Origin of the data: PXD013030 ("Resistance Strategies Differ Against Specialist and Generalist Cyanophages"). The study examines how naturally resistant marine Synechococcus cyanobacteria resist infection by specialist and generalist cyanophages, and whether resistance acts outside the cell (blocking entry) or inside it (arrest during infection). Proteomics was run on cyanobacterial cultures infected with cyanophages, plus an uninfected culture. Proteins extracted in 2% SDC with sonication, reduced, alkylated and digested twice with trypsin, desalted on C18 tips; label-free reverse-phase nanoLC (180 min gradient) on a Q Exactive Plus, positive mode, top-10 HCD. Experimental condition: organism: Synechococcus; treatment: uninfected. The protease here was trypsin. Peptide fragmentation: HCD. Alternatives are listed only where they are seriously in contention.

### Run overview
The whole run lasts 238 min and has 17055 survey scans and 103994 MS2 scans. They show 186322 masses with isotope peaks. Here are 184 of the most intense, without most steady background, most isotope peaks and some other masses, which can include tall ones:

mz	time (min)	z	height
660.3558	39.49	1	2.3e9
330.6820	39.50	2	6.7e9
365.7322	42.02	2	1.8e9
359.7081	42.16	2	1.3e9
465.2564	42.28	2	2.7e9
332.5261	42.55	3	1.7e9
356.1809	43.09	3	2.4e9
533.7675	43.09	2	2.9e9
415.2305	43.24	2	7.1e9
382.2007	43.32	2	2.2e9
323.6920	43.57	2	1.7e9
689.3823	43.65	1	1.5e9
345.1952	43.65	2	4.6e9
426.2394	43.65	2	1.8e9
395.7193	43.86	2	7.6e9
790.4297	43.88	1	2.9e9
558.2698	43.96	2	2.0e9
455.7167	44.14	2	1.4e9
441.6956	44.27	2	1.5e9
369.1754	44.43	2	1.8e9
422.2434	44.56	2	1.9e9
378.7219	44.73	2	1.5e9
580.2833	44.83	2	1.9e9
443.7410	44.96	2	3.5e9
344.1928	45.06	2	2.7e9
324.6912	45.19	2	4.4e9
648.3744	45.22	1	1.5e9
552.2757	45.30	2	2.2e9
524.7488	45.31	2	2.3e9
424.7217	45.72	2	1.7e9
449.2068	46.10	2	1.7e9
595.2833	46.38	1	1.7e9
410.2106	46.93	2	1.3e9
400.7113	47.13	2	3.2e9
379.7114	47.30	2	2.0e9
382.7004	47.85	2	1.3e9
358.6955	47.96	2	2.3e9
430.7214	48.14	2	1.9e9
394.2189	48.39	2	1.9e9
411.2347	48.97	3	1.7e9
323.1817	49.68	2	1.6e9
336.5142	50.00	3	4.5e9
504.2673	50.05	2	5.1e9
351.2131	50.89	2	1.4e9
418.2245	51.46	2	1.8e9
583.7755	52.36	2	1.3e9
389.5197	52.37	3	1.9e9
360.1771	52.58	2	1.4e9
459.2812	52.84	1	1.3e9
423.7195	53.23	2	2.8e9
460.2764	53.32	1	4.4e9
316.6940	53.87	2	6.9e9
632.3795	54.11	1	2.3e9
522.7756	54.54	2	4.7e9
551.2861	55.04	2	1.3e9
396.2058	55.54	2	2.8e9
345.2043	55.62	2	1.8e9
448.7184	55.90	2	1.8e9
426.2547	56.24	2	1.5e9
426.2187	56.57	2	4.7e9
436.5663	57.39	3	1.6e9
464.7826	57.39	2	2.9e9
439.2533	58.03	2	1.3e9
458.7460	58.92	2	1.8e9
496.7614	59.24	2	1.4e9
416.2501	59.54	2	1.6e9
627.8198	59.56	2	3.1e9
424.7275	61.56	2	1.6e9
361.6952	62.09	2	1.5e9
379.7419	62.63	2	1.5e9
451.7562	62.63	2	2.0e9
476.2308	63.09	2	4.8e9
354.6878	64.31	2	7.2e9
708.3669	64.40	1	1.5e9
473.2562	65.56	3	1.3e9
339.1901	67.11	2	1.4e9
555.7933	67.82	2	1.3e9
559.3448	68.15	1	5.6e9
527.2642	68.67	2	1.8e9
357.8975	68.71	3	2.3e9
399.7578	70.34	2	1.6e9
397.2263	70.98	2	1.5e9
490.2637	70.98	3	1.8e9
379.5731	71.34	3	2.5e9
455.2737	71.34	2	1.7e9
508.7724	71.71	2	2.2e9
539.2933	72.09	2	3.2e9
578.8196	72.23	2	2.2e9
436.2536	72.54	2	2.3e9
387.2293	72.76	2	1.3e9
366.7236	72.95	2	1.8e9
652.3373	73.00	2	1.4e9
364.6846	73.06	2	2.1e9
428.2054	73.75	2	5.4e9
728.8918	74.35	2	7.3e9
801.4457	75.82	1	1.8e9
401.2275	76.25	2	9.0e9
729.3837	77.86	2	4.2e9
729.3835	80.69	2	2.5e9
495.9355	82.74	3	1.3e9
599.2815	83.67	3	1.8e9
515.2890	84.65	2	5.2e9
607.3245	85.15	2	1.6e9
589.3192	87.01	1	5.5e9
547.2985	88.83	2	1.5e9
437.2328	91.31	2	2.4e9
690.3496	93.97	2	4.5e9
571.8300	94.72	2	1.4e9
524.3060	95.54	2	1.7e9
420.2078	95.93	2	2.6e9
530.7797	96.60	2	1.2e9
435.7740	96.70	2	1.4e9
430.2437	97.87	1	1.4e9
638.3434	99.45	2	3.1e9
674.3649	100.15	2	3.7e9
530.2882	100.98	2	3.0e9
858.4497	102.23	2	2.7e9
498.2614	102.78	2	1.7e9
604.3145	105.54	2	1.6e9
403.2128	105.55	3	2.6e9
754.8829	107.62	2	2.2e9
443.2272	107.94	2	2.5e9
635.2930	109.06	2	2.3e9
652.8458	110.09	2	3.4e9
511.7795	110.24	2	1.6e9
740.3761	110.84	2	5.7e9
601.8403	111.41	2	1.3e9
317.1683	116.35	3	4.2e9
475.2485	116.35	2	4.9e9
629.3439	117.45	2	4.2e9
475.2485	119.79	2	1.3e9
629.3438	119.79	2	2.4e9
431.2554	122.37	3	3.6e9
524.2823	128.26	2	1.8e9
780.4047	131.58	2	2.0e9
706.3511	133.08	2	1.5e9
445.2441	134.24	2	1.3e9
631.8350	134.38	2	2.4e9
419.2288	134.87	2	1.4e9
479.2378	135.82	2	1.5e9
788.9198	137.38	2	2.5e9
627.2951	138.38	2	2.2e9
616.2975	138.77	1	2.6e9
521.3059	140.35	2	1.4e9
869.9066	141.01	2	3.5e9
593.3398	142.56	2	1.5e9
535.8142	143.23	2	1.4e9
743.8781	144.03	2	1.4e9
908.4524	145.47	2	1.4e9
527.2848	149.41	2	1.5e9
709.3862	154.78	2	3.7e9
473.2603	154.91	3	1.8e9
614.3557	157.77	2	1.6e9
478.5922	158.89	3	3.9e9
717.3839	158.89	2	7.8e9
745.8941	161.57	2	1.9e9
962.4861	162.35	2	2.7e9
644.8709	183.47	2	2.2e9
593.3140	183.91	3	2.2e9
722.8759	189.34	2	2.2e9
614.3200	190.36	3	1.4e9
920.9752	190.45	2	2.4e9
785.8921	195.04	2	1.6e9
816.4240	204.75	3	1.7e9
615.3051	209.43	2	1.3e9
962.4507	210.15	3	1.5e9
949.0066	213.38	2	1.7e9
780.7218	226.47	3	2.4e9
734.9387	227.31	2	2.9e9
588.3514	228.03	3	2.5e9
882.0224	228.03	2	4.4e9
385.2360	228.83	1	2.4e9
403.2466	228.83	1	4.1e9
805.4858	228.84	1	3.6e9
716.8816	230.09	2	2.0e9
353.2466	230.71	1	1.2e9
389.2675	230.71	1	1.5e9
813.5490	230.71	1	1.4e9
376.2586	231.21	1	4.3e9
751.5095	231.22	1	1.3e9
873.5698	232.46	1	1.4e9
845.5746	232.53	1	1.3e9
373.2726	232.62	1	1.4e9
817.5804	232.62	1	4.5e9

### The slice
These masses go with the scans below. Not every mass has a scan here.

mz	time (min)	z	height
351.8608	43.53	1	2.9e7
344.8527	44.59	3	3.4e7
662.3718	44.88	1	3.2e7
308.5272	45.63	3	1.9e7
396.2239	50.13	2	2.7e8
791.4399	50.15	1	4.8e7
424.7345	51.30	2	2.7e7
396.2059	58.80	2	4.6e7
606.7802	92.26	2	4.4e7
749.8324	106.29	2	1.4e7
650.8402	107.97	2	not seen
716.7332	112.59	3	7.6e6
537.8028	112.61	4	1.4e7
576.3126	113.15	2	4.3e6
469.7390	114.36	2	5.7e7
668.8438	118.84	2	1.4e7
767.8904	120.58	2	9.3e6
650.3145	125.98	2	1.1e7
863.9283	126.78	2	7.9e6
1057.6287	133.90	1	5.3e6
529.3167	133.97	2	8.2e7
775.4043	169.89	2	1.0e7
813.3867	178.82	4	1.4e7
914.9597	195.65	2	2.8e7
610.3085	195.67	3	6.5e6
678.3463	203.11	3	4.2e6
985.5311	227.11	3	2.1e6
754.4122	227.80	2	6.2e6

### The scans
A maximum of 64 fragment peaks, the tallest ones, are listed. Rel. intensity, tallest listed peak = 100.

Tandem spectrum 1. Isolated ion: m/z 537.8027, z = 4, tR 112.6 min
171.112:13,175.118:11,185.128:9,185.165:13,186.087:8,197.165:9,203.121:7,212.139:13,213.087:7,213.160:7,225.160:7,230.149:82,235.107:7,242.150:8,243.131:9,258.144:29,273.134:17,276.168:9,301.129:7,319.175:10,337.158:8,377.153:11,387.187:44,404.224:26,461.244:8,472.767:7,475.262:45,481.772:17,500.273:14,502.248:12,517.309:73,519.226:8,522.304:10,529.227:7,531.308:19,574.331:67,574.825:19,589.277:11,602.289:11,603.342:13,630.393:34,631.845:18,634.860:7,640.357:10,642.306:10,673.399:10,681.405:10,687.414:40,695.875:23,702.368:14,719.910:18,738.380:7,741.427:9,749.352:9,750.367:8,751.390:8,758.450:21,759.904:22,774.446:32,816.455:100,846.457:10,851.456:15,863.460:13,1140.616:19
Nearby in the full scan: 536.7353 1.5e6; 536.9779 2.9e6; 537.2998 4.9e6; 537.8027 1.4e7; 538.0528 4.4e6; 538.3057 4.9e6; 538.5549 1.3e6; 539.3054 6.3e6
Top hit: KLRPGEPPSVSGGQQLLQTR (prob. 99%)
What each peak is: y1 (175.118); y2 (276.168); y3 (404.224); y4 (517.309); y5 (630.393); y6 (758.450); b6 (681.405); b9++ (481.772); b10++ (531.308); b11++ (574.825); b13++ (631.845); b14++ (695.875); b15++ (759.904); y6-NH3 (741.427); b2-NH3 (225.160); b9-H2O++ (472.767); b10-H2O++ (522.304); b15-NH3++ (751.390)

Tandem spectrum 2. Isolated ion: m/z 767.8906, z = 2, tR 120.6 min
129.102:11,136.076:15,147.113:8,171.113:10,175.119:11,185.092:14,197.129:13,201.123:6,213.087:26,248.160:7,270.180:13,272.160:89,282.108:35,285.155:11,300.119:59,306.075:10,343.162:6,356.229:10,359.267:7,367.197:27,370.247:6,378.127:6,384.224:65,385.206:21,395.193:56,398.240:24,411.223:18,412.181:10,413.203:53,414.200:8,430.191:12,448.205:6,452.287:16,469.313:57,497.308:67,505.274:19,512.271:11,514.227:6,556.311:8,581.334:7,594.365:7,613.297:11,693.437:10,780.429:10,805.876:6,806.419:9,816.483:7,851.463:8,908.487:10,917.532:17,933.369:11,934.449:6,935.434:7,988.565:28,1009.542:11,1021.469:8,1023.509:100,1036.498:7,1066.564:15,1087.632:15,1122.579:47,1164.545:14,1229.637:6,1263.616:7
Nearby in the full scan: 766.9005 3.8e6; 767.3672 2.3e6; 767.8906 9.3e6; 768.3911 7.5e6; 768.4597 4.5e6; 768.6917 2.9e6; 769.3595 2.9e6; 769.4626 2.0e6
Top hit: not identified

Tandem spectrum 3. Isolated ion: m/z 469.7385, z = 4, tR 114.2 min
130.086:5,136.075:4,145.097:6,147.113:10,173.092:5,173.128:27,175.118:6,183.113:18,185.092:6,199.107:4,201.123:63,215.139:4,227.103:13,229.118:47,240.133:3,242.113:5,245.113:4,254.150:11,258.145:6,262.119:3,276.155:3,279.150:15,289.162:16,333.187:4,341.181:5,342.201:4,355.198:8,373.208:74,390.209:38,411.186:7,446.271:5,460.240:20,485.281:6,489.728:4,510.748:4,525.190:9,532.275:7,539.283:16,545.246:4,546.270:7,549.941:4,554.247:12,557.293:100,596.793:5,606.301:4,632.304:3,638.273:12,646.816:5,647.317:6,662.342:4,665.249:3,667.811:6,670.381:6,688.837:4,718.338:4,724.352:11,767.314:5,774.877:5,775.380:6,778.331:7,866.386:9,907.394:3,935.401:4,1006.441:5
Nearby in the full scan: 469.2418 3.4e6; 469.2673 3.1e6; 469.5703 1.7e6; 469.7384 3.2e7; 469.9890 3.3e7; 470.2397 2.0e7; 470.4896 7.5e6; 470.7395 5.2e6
Top hit: no peptide assigned

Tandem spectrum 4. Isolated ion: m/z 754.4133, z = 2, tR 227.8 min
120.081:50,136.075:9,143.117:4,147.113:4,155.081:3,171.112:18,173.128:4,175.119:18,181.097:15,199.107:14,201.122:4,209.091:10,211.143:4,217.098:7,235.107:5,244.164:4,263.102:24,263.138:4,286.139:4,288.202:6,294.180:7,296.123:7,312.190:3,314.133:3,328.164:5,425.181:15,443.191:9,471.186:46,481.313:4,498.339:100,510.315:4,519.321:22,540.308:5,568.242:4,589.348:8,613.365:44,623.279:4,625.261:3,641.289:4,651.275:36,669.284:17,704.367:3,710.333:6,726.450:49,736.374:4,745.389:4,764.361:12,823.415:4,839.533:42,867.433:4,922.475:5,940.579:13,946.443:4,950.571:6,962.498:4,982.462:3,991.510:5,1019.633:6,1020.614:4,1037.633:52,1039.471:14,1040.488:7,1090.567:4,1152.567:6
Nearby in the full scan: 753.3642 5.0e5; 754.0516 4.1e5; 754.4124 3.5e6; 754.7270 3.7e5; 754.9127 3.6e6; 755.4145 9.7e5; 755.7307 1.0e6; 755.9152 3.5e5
Top hit: [Gln->pyro-Glu]-QPFDPTLIDPLLR (prob. 99%)
What each peak is: y1 (175.119); y2 (288.202); y4 (498.339); y5 (613.365); y6 (726.450); y7 (839.533); y8 (940.579); y9 (1037.633); y9++ (519.321); b2 (209.091); b4 (471.186); b5 (568.242); b6 (669.284); y4-NH3 (481.313); y9-NH3 (1020.614); y9-H2O++ (510.315); b6-H2O (651.275); b7-H2O (764.361); a2 (181.097); a3 (328.164); a4 (443.191); a6 (641.289); PT-CO internal (171.112); PT internal (199.107); PL internal (211.143); FD-CO internal (235.107); FD internal (263.102); PTL-H2O internal (294.180); DPT-H2O internal (296.123); PTL internal (312.190); DPT internal (314.133); immonium F (120.081)

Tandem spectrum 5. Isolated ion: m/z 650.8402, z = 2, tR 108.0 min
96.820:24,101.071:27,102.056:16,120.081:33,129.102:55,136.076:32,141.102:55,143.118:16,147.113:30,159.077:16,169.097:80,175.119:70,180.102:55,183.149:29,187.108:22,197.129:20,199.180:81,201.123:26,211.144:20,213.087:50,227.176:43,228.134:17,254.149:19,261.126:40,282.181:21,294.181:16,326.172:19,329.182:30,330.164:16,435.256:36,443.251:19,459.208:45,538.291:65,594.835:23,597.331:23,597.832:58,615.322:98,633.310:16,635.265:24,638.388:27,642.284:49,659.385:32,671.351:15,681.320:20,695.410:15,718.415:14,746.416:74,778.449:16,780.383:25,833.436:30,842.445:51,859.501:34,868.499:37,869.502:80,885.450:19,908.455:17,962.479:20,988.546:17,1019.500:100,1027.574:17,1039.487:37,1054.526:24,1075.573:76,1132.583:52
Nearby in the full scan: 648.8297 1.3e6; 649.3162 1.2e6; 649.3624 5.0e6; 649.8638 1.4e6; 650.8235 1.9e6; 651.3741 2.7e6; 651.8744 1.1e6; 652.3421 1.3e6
Top hit: APLGEDETVLTR (prob. 99%)
What each peak is: y1 (175.119); y6 (718.415); y7 (833.436); y8 (962.479); y9 (1019.500); y10 (1132.583); y11++ (615.322); b2 (169.097); b3 (282.181); a2 (141.102); ETV internal (330.164); ETVL internal (443.251); immonium E (102.056)

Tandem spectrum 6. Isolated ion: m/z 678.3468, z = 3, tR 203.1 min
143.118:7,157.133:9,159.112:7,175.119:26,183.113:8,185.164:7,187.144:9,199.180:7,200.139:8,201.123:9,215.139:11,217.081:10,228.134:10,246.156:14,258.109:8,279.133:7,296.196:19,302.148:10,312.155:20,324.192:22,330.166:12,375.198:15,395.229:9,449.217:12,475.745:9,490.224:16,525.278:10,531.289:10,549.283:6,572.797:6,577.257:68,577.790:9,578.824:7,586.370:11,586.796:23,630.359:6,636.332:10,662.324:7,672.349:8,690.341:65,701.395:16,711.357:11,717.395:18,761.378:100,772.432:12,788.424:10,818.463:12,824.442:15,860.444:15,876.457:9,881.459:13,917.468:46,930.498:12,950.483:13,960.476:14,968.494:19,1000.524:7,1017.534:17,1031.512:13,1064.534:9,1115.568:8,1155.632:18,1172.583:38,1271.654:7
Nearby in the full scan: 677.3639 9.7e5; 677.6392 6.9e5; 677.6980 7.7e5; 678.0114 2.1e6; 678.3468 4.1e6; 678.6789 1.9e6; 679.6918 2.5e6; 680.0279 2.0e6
Top hit: VGRPDWLGSFGVALSDEAR via the M+1 peak (prob. 99%)
What each peak is: y1 (175.119); y2 (246.156); y3 (375.198); y4 (490.224); y5 (577.257); y6 (690.341); y7 (761.378); y8 (860.444); y9 (917.468); y10 (1064.534); b5 (525.278); b6 (711.357); b7 (824.442); b8 (881.459); b9 (968.494); b10 (1115.568); b11 (1172.583); b11++ (586.796); b12 (1271.654); b12++ (636.332); b9-H2O (950.483); b9-H2O++ (475.745); b10-H2O++ (549.283); b11-H2O++ (577.790); LS-H2O internal (183.113); LS internal (201.123); GVA internal (228.134)

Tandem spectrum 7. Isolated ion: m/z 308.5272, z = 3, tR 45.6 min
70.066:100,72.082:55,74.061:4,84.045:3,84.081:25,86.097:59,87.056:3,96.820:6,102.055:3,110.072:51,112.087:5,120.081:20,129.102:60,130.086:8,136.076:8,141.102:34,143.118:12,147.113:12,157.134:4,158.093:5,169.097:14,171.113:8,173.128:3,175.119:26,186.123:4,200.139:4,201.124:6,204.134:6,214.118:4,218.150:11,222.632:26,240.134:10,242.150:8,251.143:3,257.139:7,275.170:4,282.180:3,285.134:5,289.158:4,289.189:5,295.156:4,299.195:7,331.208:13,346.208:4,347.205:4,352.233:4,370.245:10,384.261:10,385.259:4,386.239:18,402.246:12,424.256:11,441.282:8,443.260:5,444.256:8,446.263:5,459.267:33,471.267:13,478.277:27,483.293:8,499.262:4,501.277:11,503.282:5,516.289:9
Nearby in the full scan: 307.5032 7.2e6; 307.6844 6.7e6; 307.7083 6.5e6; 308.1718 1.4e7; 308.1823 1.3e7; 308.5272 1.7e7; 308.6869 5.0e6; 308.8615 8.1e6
Top hit: [Carbamidomethyl]-KLAAPPAAK (prob. 65%); alternatively K[Carbamidomethyl]LAAPPAAK (prob. 25%)
These differ only in where the modification sits.
What each peak is (first sequence): y1 (147.113); y1++ (74.061); y2 (218.150); y3 (289.189); y4 (386.239); y5 (483.293); y5++ (242.150); b1 (186.123); b3 (370.245); b4 (441.282); y1-H2O (129.102); y1-NH3 (130.086); y2-H2O (200.139); y2-NH3 (201.124); b2-NH3 (282.180); b2-H2O++ (141.102); b3-H2O (352.233); b4-NH3 (424.256); AAP internal (240.134); immonium P (70.066); immonium K-NH3 (84.081); immonium L/I (86.097)

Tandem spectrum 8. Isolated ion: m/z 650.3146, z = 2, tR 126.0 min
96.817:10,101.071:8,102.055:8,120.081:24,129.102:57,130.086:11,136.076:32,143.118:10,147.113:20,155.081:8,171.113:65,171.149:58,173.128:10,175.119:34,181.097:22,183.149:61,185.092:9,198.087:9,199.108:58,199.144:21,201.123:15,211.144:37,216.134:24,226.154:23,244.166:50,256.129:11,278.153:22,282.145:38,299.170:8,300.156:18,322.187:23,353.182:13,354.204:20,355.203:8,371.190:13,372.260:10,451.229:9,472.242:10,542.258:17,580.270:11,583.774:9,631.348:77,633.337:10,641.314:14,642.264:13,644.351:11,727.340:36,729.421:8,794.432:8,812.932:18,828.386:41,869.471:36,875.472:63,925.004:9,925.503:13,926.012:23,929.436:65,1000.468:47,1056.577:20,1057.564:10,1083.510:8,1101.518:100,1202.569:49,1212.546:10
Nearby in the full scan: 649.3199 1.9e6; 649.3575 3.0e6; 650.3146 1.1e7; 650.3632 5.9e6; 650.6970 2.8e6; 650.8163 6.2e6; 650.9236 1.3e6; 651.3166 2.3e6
Top hit: PTTATTFEEFR (prob. 99%)
What each peak is: y1 (175.119); y2 (322.187); y3 (451.229); y4 (580.270); y5 (727.340); y6 (828.386); y7 (929.436); y8 (1000.468); y9 (1101.518); y10 (1202.569); b2 (199.108); b3 (300.156); b4 (371.190); b5 (472.242); y9-H2O (1083.510); y9-H2O++ (542.258); b2-H2O (181.097); b3-H2O (282.145); b4-H2O (353.182); a2 (171.113); parent-H2O++ (641.314); immonium E (102.055); immonium F (120.081)

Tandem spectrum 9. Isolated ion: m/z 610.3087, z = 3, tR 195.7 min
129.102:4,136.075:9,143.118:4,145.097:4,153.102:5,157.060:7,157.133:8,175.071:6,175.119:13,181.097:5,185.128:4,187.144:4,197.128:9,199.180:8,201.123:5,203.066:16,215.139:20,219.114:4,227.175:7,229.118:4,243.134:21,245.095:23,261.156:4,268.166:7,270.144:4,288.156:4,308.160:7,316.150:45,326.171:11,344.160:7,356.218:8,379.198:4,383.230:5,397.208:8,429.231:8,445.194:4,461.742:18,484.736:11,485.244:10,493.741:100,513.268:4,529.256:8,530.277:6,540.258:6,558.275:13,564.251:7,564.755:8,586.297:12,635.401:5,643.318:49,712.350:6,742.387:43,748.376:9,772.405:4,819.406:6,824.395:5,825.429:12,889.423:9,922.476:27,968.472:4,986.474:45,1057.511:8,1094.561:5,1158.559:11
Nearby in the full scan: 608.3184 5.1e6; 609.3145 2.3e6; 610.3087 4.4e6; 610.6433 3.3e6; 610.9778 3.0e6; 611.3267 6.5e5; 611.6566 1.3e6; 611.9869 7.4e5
Top hit: SDLLEITAPM[Oxidation]VGTFYR (prob. 99%)
What each peak is: y1 (175.119); y4 (586.297); y5 (643.318); y6 (742.387); y7 (889.423); y8 (986.474); y8++ (493.741); y9 (1057.511); y9++ (529.256); y10 (1158.559); b2 (203.066); b3 (316.150); b4 (429.231); b5 (558.275); b7 (772.405); y8-CH4SO (922.476); y8-H2O (968.472); y8-CH4SO++ (461.742); y8-H2O++ (484.736); y10-CH4SO (1094.561); y13-H2O++ (748.376); b8-H2O (825.429); a2 (175.071); a3 (288.156); a5 (530.277); IT-CO internal (187.144); IT-H2O internal (197.128); LL-CO internal (199.180); DL-CO internal (201.123); IT internal (215.139); LL internal (227.175); DL internal (229.118); LE internal (243.134); PM[Oxidation] internal (245.095); TAP internal (270.144); LLE internal (356.218); ITAP internal (383.230); immonium Y (136.075)

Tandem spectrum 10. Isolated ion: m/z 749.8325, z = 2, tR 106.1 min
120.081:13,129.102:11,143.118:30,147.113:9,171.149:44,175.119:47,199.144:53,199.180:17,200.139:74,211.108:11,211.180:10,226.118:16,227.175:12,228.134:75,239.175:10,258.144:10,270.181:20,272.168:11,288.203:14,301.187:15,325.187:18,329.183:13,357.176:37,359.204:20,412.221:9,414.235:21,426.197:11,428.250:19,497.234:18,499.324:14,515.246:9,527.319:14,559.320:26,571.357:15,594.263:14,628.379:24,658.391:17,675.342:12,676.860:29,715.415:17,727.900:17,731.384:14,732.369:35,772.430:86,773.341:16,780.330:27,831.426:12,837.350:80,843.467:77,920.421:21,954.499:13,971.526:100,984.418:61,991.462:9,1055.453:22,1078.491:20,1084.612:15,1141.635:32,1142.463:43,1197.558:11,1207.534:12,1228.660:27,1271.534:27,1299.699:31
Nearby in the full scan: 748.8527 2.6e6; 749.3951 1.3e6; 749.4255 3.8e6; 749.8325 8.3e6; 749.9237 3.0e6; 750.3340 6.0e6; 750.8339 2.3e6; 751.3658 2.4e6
Top hit: NLESAFGGESM[Oxidation]ANR (prob. 99%)
What each peak is: y1 (175.119); y5 (594.263); y7 (780.330); y8 (837.350); y9 (984.418); y10 (1055.453); y12 (1271.534); b2 (228.134); b3 (357.176); b5 (515.246); y9-CH4SO (920.421); y10-CH4SO (991.462); y11-CH4SO (1078.491); y12-CH4SO (1207.534); b2-NH3 (211.108); b4-H2O (426.197); b5-H2O (497.234); a2 (200.139); a3 (329.183); immonium F (120.081)

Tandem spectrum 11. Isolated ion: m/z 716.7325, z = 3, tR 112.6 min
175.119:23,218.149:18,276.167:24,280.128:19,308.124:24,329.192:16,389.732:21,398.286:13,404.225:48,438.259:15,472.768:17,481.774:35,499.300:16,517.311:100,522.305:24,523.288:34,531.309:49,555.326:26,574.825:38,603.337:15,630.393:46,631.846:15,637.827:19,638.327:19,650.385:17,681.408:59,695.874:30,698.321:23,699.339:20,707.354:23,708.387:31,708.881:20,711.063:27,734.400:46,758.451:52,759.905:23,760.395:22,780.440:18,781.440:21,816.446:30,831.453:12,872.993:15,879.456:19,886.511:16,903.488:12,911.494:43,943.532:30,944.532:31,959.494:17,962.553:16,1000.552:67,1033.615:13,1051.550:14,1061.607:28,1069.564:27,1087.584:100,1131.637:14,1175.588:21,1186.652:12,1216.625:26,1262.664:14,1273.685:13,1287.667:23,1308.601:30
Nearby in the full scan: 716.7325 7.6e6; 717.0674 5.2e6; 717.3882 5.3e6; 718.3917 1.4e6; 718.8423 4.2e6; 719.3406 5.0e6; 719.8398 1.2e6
The same neutral mass as scan 1, at another charge and at about the same time. The peaks in common include scan 1's b14++, b15++, y1, y2, y3, y4, y5 and y6.
Top hit: KLRPGEPPSVSGGQQLLQTR (prob. 99%)
What each peak is: y1 (175.119); y2 (276.167); y3 (404.225); y4 (517.311); y5 (630.393); y6 (758.451); y7 (886.511); y8 (943.532); y9 (1000.552); y10 (1087.584); y11 (1186.652); y12 (1273.685); y14++ (734.400); b3 (398.286); b6 (681.408); b7++ (389.732); b8++ (438.259); b9++ (481.774); b10 (1061.607); b10++ (531.309); b11++ (574.825); b12++ (603.337); b13++ (631.846); b14++ (695.874); b15++ (759.905); b16++ (816.446); b17++ (872.993); y4-H2O (499.300); b9-H2O (944.532); b9-H2O++ (472.768); b10-H2O++ (522.305); a10 (1033.615); parent-NH3+++ (711.063)

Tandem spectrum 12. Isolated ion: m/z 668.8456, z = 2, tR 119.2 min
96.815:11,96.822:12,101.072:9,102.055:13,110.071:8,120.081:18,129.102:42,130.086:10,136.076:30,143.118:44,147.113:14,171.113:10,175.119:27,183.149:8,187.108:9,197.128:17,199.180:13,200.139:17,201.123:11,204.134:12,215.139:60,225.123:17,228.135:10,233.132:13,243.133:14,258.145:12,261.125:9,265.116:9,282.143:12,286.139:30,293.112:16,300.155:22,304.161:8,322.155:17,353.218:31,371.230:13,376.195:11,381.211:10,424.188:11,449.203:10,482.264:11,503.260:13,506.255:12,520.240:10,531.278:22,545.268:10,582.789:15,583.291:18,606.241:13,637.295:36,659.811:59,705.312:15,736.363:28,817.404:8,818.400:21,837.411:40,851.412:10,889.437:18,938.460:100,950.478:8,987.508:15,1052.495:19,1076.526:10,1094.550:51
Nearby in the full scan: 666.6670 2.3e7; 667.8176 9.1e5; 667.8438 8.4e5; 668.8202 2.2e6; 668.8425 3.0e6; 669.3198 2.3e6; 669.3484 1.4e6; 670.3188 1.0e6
Top hit: EIGVTTVMTTER (prob. 99%)
What each peak is: y1 (175.119); y2 (304.161); y4 (506.255); y5 (637.295); y6 (736.363); y7 (837.411); y8 (938.460); y10 (1094.550); b2 (243.133); b3 (300.155); b2-H2O (225.123); b3-H2O (282.143); b4-H2O (381.211); b5-H2O (482.264); a1 (102.055); a2 (215.139); GVT internal (258.145); IGVT internal (371.230)

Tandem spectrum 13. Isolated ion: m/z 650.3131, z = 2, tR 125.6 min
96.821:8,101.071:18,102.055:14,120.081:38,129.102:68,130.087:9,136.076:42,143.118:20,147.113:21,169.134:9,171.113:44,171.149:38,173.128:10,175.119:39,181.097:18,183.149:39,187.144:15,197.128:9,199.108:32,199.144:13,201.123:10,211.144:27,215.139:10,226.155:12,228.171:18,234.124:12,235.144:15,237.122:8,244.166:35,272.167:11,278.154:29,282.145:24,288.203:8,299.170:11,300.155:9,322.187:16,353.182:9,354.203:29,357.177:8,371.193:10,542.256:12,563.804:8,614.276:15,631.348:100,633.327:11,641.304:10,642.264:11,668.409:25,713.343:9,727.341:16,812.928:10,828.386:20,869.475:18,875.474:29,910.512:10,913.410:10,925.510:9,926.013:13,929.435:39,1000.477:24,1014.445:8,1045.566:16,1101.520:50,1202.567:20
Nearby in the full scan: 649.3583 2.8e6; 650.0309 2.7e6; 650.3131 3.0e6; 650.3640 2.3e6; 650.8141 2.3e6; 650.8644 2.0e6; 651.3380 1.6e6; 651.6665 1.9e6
Same precursor as scan 8 and at about the same time. Shared peaks include that scan's y1, y2, y5, y6, y7, y8, y9 and y10.
Top hit: PTTATTFEEFR (prob. 99%)
What each peak is: y1 (175.119); y2 (322.187); y5 (727.341); y6 (828.386); y7 (929.435); y8 (1000.477); y9 (1101.520); y10 (1202.567); b2 (199.108); b3 (300.155); b4 (371.193); y9-H2O++ (542.256); b2-H2O (181.097); b3-H2O (282.145); b4-H2O (353.182); a2 (171.113); parent-H2O++ (641.304); immonium E (102.055); immonium F (120.081)

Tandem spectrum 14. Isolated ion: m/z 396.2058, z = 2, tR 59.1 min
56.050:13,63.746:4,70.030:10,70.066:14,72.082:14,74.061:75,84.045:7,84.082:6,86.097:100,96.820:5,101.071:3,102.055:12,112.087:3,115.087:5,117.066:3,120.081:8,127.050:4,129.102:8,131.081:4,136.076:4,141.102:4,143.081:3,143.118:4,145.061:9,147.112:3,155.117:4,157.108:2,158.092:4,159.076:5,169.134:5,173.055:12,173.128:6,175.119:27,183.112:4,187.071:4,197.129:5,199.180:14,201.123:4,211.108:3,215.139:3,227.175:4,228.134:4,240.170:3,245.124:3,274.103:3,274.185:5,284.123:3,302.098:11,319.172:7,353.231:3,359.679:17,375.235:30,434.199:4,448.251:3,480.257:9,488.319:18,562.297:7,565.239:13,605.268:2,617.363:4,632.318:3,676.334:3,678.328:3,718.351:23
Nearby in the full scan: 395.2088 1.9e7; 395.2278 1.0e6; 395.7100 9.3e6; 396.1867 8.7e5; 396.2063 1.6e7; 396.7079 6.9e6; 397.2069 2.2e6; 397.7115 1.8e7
Top hit: ILMDGSR (prob. 85%)
What each peak is: y1 (175.119); y3 (319.172); y4 (434.199); y5 (565.239); y6 (678.328); b2 (227.175); y1-H2O (157.108); y1-NH3 (158.092); y2-NH3 (245.124); a2 (199.180); immonium L/I (86.097); immonium R-NH3 (112.087)

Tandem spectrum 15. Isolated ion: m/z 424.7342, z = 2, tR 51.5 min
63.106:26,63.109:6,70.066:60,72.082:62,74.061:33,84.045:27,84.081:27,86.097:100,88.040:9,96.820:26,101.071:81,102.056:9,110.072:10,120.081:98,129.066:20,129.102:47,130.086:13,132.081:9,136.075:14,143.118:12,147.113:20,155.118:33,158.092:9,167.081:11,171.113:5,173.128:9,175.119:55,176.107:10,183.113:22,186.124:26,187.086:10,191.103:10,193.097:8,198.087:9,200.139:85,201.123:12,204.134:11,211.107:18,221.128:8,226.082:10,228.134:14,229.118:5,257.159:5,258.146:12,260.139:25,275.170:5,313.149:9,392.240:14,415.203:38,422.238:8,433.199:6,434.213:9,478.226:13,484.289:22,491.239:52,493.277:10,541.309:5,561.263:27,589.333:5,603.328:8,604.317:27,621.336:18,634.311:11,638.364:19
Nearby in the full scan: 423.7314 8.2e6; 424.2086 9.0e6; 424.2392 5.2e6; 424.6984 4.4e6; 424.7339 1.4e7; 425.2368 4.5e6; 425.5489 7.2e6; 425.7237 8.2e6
Top hit: [Carbamidomethyl]-AVQAFQK (prob. 70%)
What each peak is: y1 (147.113); y2 (275.170); y3 (422.238); y4 (493.277); y5 (621.336); b1 (129.066); b2 (228.134); y1-H2O (129.102); y1-NH3 (130.086); y2-H2O (257.159); y2-NH3 (258.146); a1 (101.071); a2 (200.139); immonium V (72.082); immonium Q-NH3 (84.045); immonium K-NH3 (84.081); immonium F (120.081)

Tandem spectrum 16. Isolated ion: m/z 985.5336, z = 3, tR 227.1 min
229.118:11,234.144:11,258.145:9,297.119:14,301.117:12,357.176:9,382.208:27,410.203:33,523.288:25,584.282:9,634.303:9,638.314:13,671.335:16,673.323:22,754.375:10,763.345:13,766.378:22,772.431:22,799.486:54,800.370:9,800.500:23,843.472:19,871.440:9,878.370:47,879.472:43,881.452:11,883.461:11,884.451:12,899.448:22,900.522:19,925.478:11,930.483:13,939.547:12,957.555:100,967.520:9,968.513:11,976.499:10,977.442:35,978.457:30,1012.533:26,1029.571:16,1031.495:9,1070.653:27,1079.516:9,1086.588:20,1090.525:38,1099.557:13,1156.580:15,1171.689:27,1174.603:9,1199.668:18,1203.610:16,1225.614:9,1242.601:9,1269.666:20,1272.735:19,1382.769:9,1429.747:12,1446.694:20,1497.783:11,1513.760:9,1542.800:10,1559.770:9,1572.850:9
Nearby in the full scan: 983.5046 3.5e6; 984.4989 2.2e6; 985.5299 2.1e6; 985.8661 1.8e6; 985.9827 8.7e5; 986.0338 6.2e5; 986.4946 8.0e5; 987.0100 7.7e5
Top hit: KEADQVEVLSGLLDGQTTLGTPIAMLVR (prob. 99%)
What each peak is: y7 (799.486); y8 (900.522); y9 (957.555); y10 (1070.653); y11 (1171.689); y12 (1272.735); y15 (1572.850); y16++ (843.472); b2 (258.145); b6 (671.335); b7 (800.370); b8 (899.448); b9 (1012.533); b10 (1099.557); b11 (1156.580); b12 (1269.666); b13 (1382.769); b14 (1497.783); y9-H2O (939.547); b17-H2O++ (883.461); QVE internal (357.176)

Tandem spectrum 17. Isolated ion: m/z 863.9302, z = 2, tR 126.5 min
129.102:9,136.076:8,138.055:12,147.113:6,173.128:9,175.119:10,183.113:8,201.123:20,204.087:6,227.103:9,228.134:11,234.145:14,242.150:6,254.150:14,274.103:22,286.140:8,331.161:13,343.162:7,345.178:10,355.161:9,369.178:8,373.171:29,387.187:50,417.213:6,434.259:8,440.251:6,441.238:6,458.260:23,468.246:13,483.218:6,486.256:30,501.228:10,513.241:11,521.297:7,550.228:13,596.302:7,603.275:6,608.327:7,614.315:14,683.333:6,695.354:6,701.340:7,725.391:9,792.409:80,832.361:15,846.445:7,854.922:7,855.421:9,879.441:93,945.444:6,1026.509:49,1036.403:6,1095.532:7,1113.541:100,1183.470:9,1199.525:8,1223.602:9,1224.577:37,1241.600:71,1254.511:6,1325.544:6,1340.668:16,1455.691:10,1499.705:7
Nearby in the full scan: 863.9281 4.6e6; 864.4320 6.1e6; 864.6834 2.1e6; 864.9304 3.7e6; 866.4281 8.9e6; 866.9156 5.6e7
Top hit: LSADVQSFSPSSSSLSK (prob. 99%)
What each peak is: y1 (147.113); y2 (234.145); y4 (434.259); y5 (521.297); y6 (608.327); y7 (695.354); y8 (792.409); y9 (879.441); y10 (1026.509); y11 (1113.541); y12 (1241.600); y13 (1340.668); y14 (1455.691); b2 (201.123); b4 (387.187); b5 (486.256); b6 (614.315); b7 (701.340); y1-H2O (129.102); y11-H2O (1095.532); y12-NH3 (1224.577); b2-H2O (183.113); b3-H2O (254.150); b4-H2O (369.178); b5-H2O (468.246); b6-H2O (596.302); b7-H2O (683.333); a2 (173.128); a5 (458.260); parent-H2O++ (854.922); parent-NH3++ (855.421); VQ internal (228.134); SAD internal (274.103); ADV internal (286.140); DVQ internal (343.162); SADV internal (373.171)

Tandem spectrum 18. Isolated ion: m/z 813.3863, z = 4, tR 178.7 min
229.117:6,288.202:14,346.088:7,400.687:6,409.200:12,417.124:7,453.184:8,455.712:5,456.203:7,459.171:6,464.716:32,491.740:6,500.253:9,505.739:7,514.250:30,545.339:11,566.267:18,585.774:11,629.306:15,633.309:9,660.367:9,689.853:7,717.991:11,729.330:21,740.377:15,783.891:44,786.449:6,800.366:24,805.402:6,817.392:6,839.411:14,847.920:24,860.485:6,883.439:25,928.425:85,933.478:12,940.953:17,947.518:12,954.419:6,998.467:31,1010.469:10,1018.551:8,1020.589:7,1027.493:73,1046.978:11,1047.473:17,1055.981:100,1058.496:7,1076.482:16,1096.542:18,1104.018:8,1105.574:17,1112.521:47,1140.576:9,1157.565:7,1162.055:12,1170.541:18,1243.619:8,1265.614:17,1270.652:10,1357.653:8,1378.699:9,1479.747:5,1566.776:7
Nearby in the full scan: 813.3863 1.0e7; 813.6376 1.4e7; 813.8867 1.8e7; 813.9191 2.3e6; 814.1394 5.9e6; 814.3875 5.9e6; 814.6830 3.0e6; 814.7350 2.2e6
Top hit: SNNHIYAQVIDDDAQSTLC[Carbamidomethyl]SASTVDKELR (prob. 99%)
What each peak is: y2 (288.202); y4 (545.339); y5 (660.367); y7 (860.485); y8 (947.518); y9 (1018.551); y10 (1105.574); y11 (1265.614); y11++ (633.309); y12 (1378.699); y12++ (689.853); y13 (1479.747); y13++ (740.377); y14 (1566.776); y14++ (783.891); y15++ (847.920); y16++ (883.439); y17++ (940.953); y18++ (998.467); y19++ (1055.981); y20++ (1112.521); y21++ (1162.055); b4 (453.184); b5 (566.267); b6 (729.330); b7 (800.366); b7++ (400.687); b8 (928.425); b8++ (464.716); b9 (1027.493); b9++ (514.250); b10 (1140.576); y15-NH3++ (839.411); y19-H2O++ (1046.978); y19-NH3++ (1047.473); y20-NH3++ (1104.018); b8-H2O++ (455.712); b8-NH3++ (456.203); b9-NH3 (1010.469); b9-NH3++ (505.739); ID internal (229.117); DDD internal (346.088); DDDA internal (417.124); IDDD internal (459.171)

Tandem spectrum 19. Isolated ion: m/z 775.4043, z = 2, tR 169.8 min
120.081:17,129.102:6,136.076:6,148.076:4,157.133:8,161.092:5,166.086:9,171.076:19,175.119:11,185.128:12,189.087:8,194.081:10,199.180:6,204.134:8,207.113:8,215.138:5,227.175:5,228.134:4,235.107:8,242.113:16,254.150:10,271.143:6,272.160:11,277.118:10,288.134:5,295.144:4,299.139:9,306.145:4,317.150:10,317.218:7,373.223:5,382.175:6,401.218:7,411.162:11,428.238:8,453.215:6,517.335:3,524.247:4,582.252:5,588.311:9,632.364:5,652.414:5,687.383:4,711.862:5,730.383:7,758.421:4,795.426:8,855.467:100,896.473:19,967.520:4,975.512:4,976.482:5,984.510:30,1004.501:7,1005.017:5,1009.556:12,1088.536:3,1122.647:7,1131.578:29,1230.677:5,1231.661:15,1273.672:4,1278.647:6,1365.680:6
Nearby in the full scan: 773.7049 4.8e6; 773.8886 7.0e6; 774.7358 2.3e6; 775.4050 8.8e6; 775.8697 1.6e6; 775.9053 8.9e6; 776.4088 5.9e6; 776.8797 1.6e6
Top hit: IASFFEPAVNVAER (prob. 99%)
What each peak is: y1 (175.119); y5 (588.311); y6 (687.383); y7 (758.421); y8 (855.467); y8++ (428.238); y9 (984.510); y10 (1131.578); y11 (1278.647); y12 (1365.680); b2 (185.128); b3 (272.160); b3-H2O (254.150); b4-H2O (401.218); a2 (157.133); SF-CO internal (207.113); SF internal (235.107); FE internal (277.118); ASF-H2O internal (288.134); FF internal (295.144); ASF internal (306.145); SFF internal (382.175); ASFF internal (453.215); immonium F (120.081)

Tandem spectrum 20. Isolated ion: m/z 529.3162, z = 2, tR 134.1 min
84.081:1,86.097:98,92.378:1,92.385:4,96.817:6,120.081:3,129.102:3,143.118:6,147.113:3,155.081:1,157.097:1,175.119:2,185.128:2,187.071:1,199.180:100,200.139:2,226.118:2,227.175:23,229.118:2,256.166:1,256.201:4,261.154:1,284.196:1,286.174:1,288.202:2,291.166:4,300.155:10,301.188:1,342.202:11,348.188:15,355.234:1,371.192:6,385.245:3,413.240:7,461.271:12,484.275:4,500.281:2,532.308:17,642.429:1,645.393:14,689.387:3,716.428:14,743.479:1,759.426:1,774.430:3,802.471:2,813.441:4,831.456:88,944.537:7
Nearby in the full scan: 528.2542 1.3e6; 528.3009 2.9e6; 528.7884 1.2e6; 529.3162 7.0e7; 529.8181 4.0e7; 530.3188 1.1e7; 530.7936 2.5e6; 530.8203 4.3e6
Top hit: LIDALALGGSK (prob. 99%)
What each peak is: y1 (147.113); y3 (291.166); y4 (348.188); y5 (461.271); y6 (532.308); y7 (645.393); y8 (716.428); y9 (831.456); y10 (944.537); b2 (227.175); b3 (342.202); b4 (413.240); y1-H2O (129.102); y9-H2O (813.441); a2 (199.180); a4 (385.245); AL internal (185.128); DA internal (187.071); ID internal (229.118); ALA internal (256.166); IDA internal (300.155); LALG internal (355.234); DALA internal (371.192); immonium K-NH3 (84.081); immonium L/I (86.097)

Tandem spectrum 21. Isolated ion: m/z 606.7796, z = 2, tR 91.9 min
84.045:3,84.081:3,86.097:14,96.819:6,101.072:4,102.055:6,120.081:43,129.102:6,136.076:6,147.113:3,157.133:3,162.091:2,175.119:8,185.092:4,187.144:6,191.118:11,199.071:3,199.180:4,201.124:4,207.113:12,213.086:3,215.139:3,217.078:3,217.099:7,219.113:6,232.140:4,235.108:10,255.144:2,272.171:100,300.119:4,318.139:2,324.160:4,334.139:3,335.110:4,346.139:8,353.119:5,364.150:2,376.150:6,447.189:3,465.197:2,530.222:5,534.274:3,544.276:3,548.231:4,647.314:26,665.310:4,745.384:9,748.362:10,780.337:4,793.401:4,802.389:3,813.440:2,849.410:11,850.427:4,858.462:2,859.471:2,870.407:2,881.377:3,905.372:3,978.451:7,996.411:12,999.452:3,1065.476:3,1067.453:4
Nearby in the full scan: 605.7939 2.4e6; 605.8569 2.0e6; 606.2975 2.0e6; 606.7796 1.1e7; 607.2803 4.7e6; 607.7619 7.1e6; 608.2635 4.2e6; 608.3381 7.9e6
Top hit: FSETTPYDPR (prob. 99%)
What each peak is: y1 (175.119); y2 (272.171); y5 (647.314); y5++ (324.160); y6 (748.362); y7 (849.410); y8 (978.451); y9 (1065.476); b2 (235.108); b3 (364.150); b4 (465.197); y2-NH3 (255.144); b2-H2O (217.099); b3-H2O (346.139); b4-H2O (447.189); b5-H2O (548.231); a2 (207.113); DP-CO internal (185.092); DP internal (213.086); PYD internal (376.150); immonium E-H2O (84.045); immonium E (102.055); immonium F (120.081); immonium Y (136.076)
Probably mixed in: FADTDMGQMAK (2+), giving y1 (147.113); b2 (219.113); b3 (334.139); y5 (534.274); y6 (665.310); y7 (780.337); y9 (996.411); y10 (1067.453)

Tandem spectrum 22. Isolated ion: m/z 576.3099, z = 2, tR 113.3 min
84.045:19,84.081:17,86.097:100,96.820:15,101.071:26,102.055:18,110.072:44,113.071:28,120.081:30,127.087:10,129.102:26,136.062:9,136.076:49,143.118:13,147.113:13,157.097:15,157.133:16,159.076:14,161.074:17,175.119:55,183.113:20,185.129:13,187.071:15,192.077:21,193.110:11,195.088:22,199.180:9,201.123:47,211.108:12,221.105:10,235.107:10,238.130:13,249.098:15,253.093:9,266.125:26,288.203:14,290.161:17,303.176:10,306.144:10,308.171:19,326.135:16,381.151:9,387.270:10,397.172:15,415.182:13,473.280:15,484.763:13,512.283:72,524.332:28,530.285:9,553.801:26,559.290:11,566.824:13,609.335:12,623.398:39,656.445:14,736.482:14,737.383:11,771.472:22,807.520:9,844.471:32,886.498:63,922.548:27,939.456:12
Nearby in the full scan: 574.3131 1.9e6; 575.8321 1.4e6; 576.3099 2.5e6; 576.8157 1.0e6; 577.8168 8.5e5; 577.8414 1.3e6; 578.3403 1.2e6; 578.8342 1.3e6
Top hit: [Carbamidomethyl]-AHDDALAILR (prob. 65%); alternatively AH[Carbamidomethyl]DDALAILR (prob. 10%)
These differ only in where the modification sits.
What each peak is (first sequence): y1 (175.119); y2 (288.203); y6 (656.445); y7 (771.472); y8 (886.498); y9++ (512.283); b2 (266.125); b3 (381.151); a1 (101.071); a2 (238.130); DDAL internal (415.182); immonium L/I (86.097); immonium H (110.072)

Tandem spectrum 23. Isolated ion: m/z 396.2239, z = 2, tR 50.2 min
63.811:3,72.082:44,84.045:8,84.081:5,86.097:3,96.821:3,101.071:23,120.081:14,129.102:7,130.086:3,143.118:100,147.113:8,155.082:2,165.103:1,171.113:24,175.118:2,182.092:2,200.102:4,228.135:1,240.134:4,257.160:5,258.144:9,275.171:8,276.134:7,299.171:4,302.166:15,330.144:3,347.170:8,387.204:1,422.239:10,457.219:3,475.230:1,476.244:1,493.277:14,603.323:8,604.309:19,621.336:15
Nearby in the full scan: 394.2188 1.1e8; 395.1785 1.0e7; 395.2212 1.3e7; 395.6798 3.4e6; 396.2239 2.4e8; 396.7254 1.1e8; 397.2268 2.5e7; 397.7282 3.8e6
Top hit: AVQAFQK (prob. 99%)
What each peak is: y1 (147.113); y2 (275.171); y3 (422.239); y4 (493.277); y5 (621.336); b2 (171.113); b3 (299.171); y1-H2O (129.102); y1-NH3 (130.086); y2-H2O (257.160); y2-NH3 (258.144); y5-NH3 (604.309); a2 (143.118); QA internal (200.102); VQ internal (228.135); FQ internal (276.134); QAF internal (347.170); QAFQ internal (475.230); immonium V (72.082); immonium Q-NH3 (84.045); immonium K-NH3 (84.081); immonium Q (101.071); immonium F (120.081)

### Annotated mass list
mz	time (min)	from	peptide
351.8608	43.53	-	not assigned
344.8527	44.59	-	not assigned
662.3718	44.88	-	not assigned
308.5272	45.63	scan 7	[Carbamidomethyl]-KLAAPPAAK (site uncertain)
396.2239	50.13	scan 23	AVQAFQK
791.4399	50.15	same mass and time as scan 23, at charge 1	AVQAFQK
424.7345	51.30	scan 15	[Carbamidomethyl]-AVQAFQK (uncertain)
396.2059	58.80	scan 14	ILMDGSR
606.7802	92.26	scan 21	FSETTPYDPR
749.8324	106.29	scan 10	NLESAFGGESM[Oxidation]ANR
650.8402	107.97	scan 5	APLGEDETVLTR
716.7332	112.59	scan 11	KLRPGEPPSVSGGQQLLQTR
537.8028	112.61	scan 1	KLRPGEPPSVSGGQQLLQTR
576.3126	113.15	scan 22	[Carbamidomethyl]-AHDDALAILR (uncertain)
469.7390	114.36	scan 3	not assigned
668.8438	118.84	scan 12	EIGVTTVMTTER
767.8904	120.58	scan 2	not assigned
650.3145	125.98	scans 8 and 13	PTTATTFEEFR
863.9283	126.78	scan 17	LSADVQSFSPSSSSLSK
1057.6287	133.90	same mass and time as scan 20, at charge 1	LIDALALGGSK
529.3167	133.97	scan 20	LIDALALGGSK
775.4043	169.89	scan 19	IASFFEPAVNVAER
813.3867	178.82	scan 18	SNNHIYAQVIDDDAQSTLC[Carbamidomethyl]SASTVDKELR
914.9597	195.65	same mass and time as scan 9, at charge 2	SDLLEITAPM[Oxidation]VGTFYR
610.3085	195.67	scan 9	SDLLEITAPM[Oxidation]VGTFYR
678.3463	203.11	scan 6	VGRPDWLGSFGVALSDEAR via the M+1 peak
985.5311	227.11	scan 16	KEADQVEVLSGLLDGQTTLGTPIAMLVR
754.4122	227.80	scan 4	[Gln->pyro-Glu]-QPFDPTLIDPLLR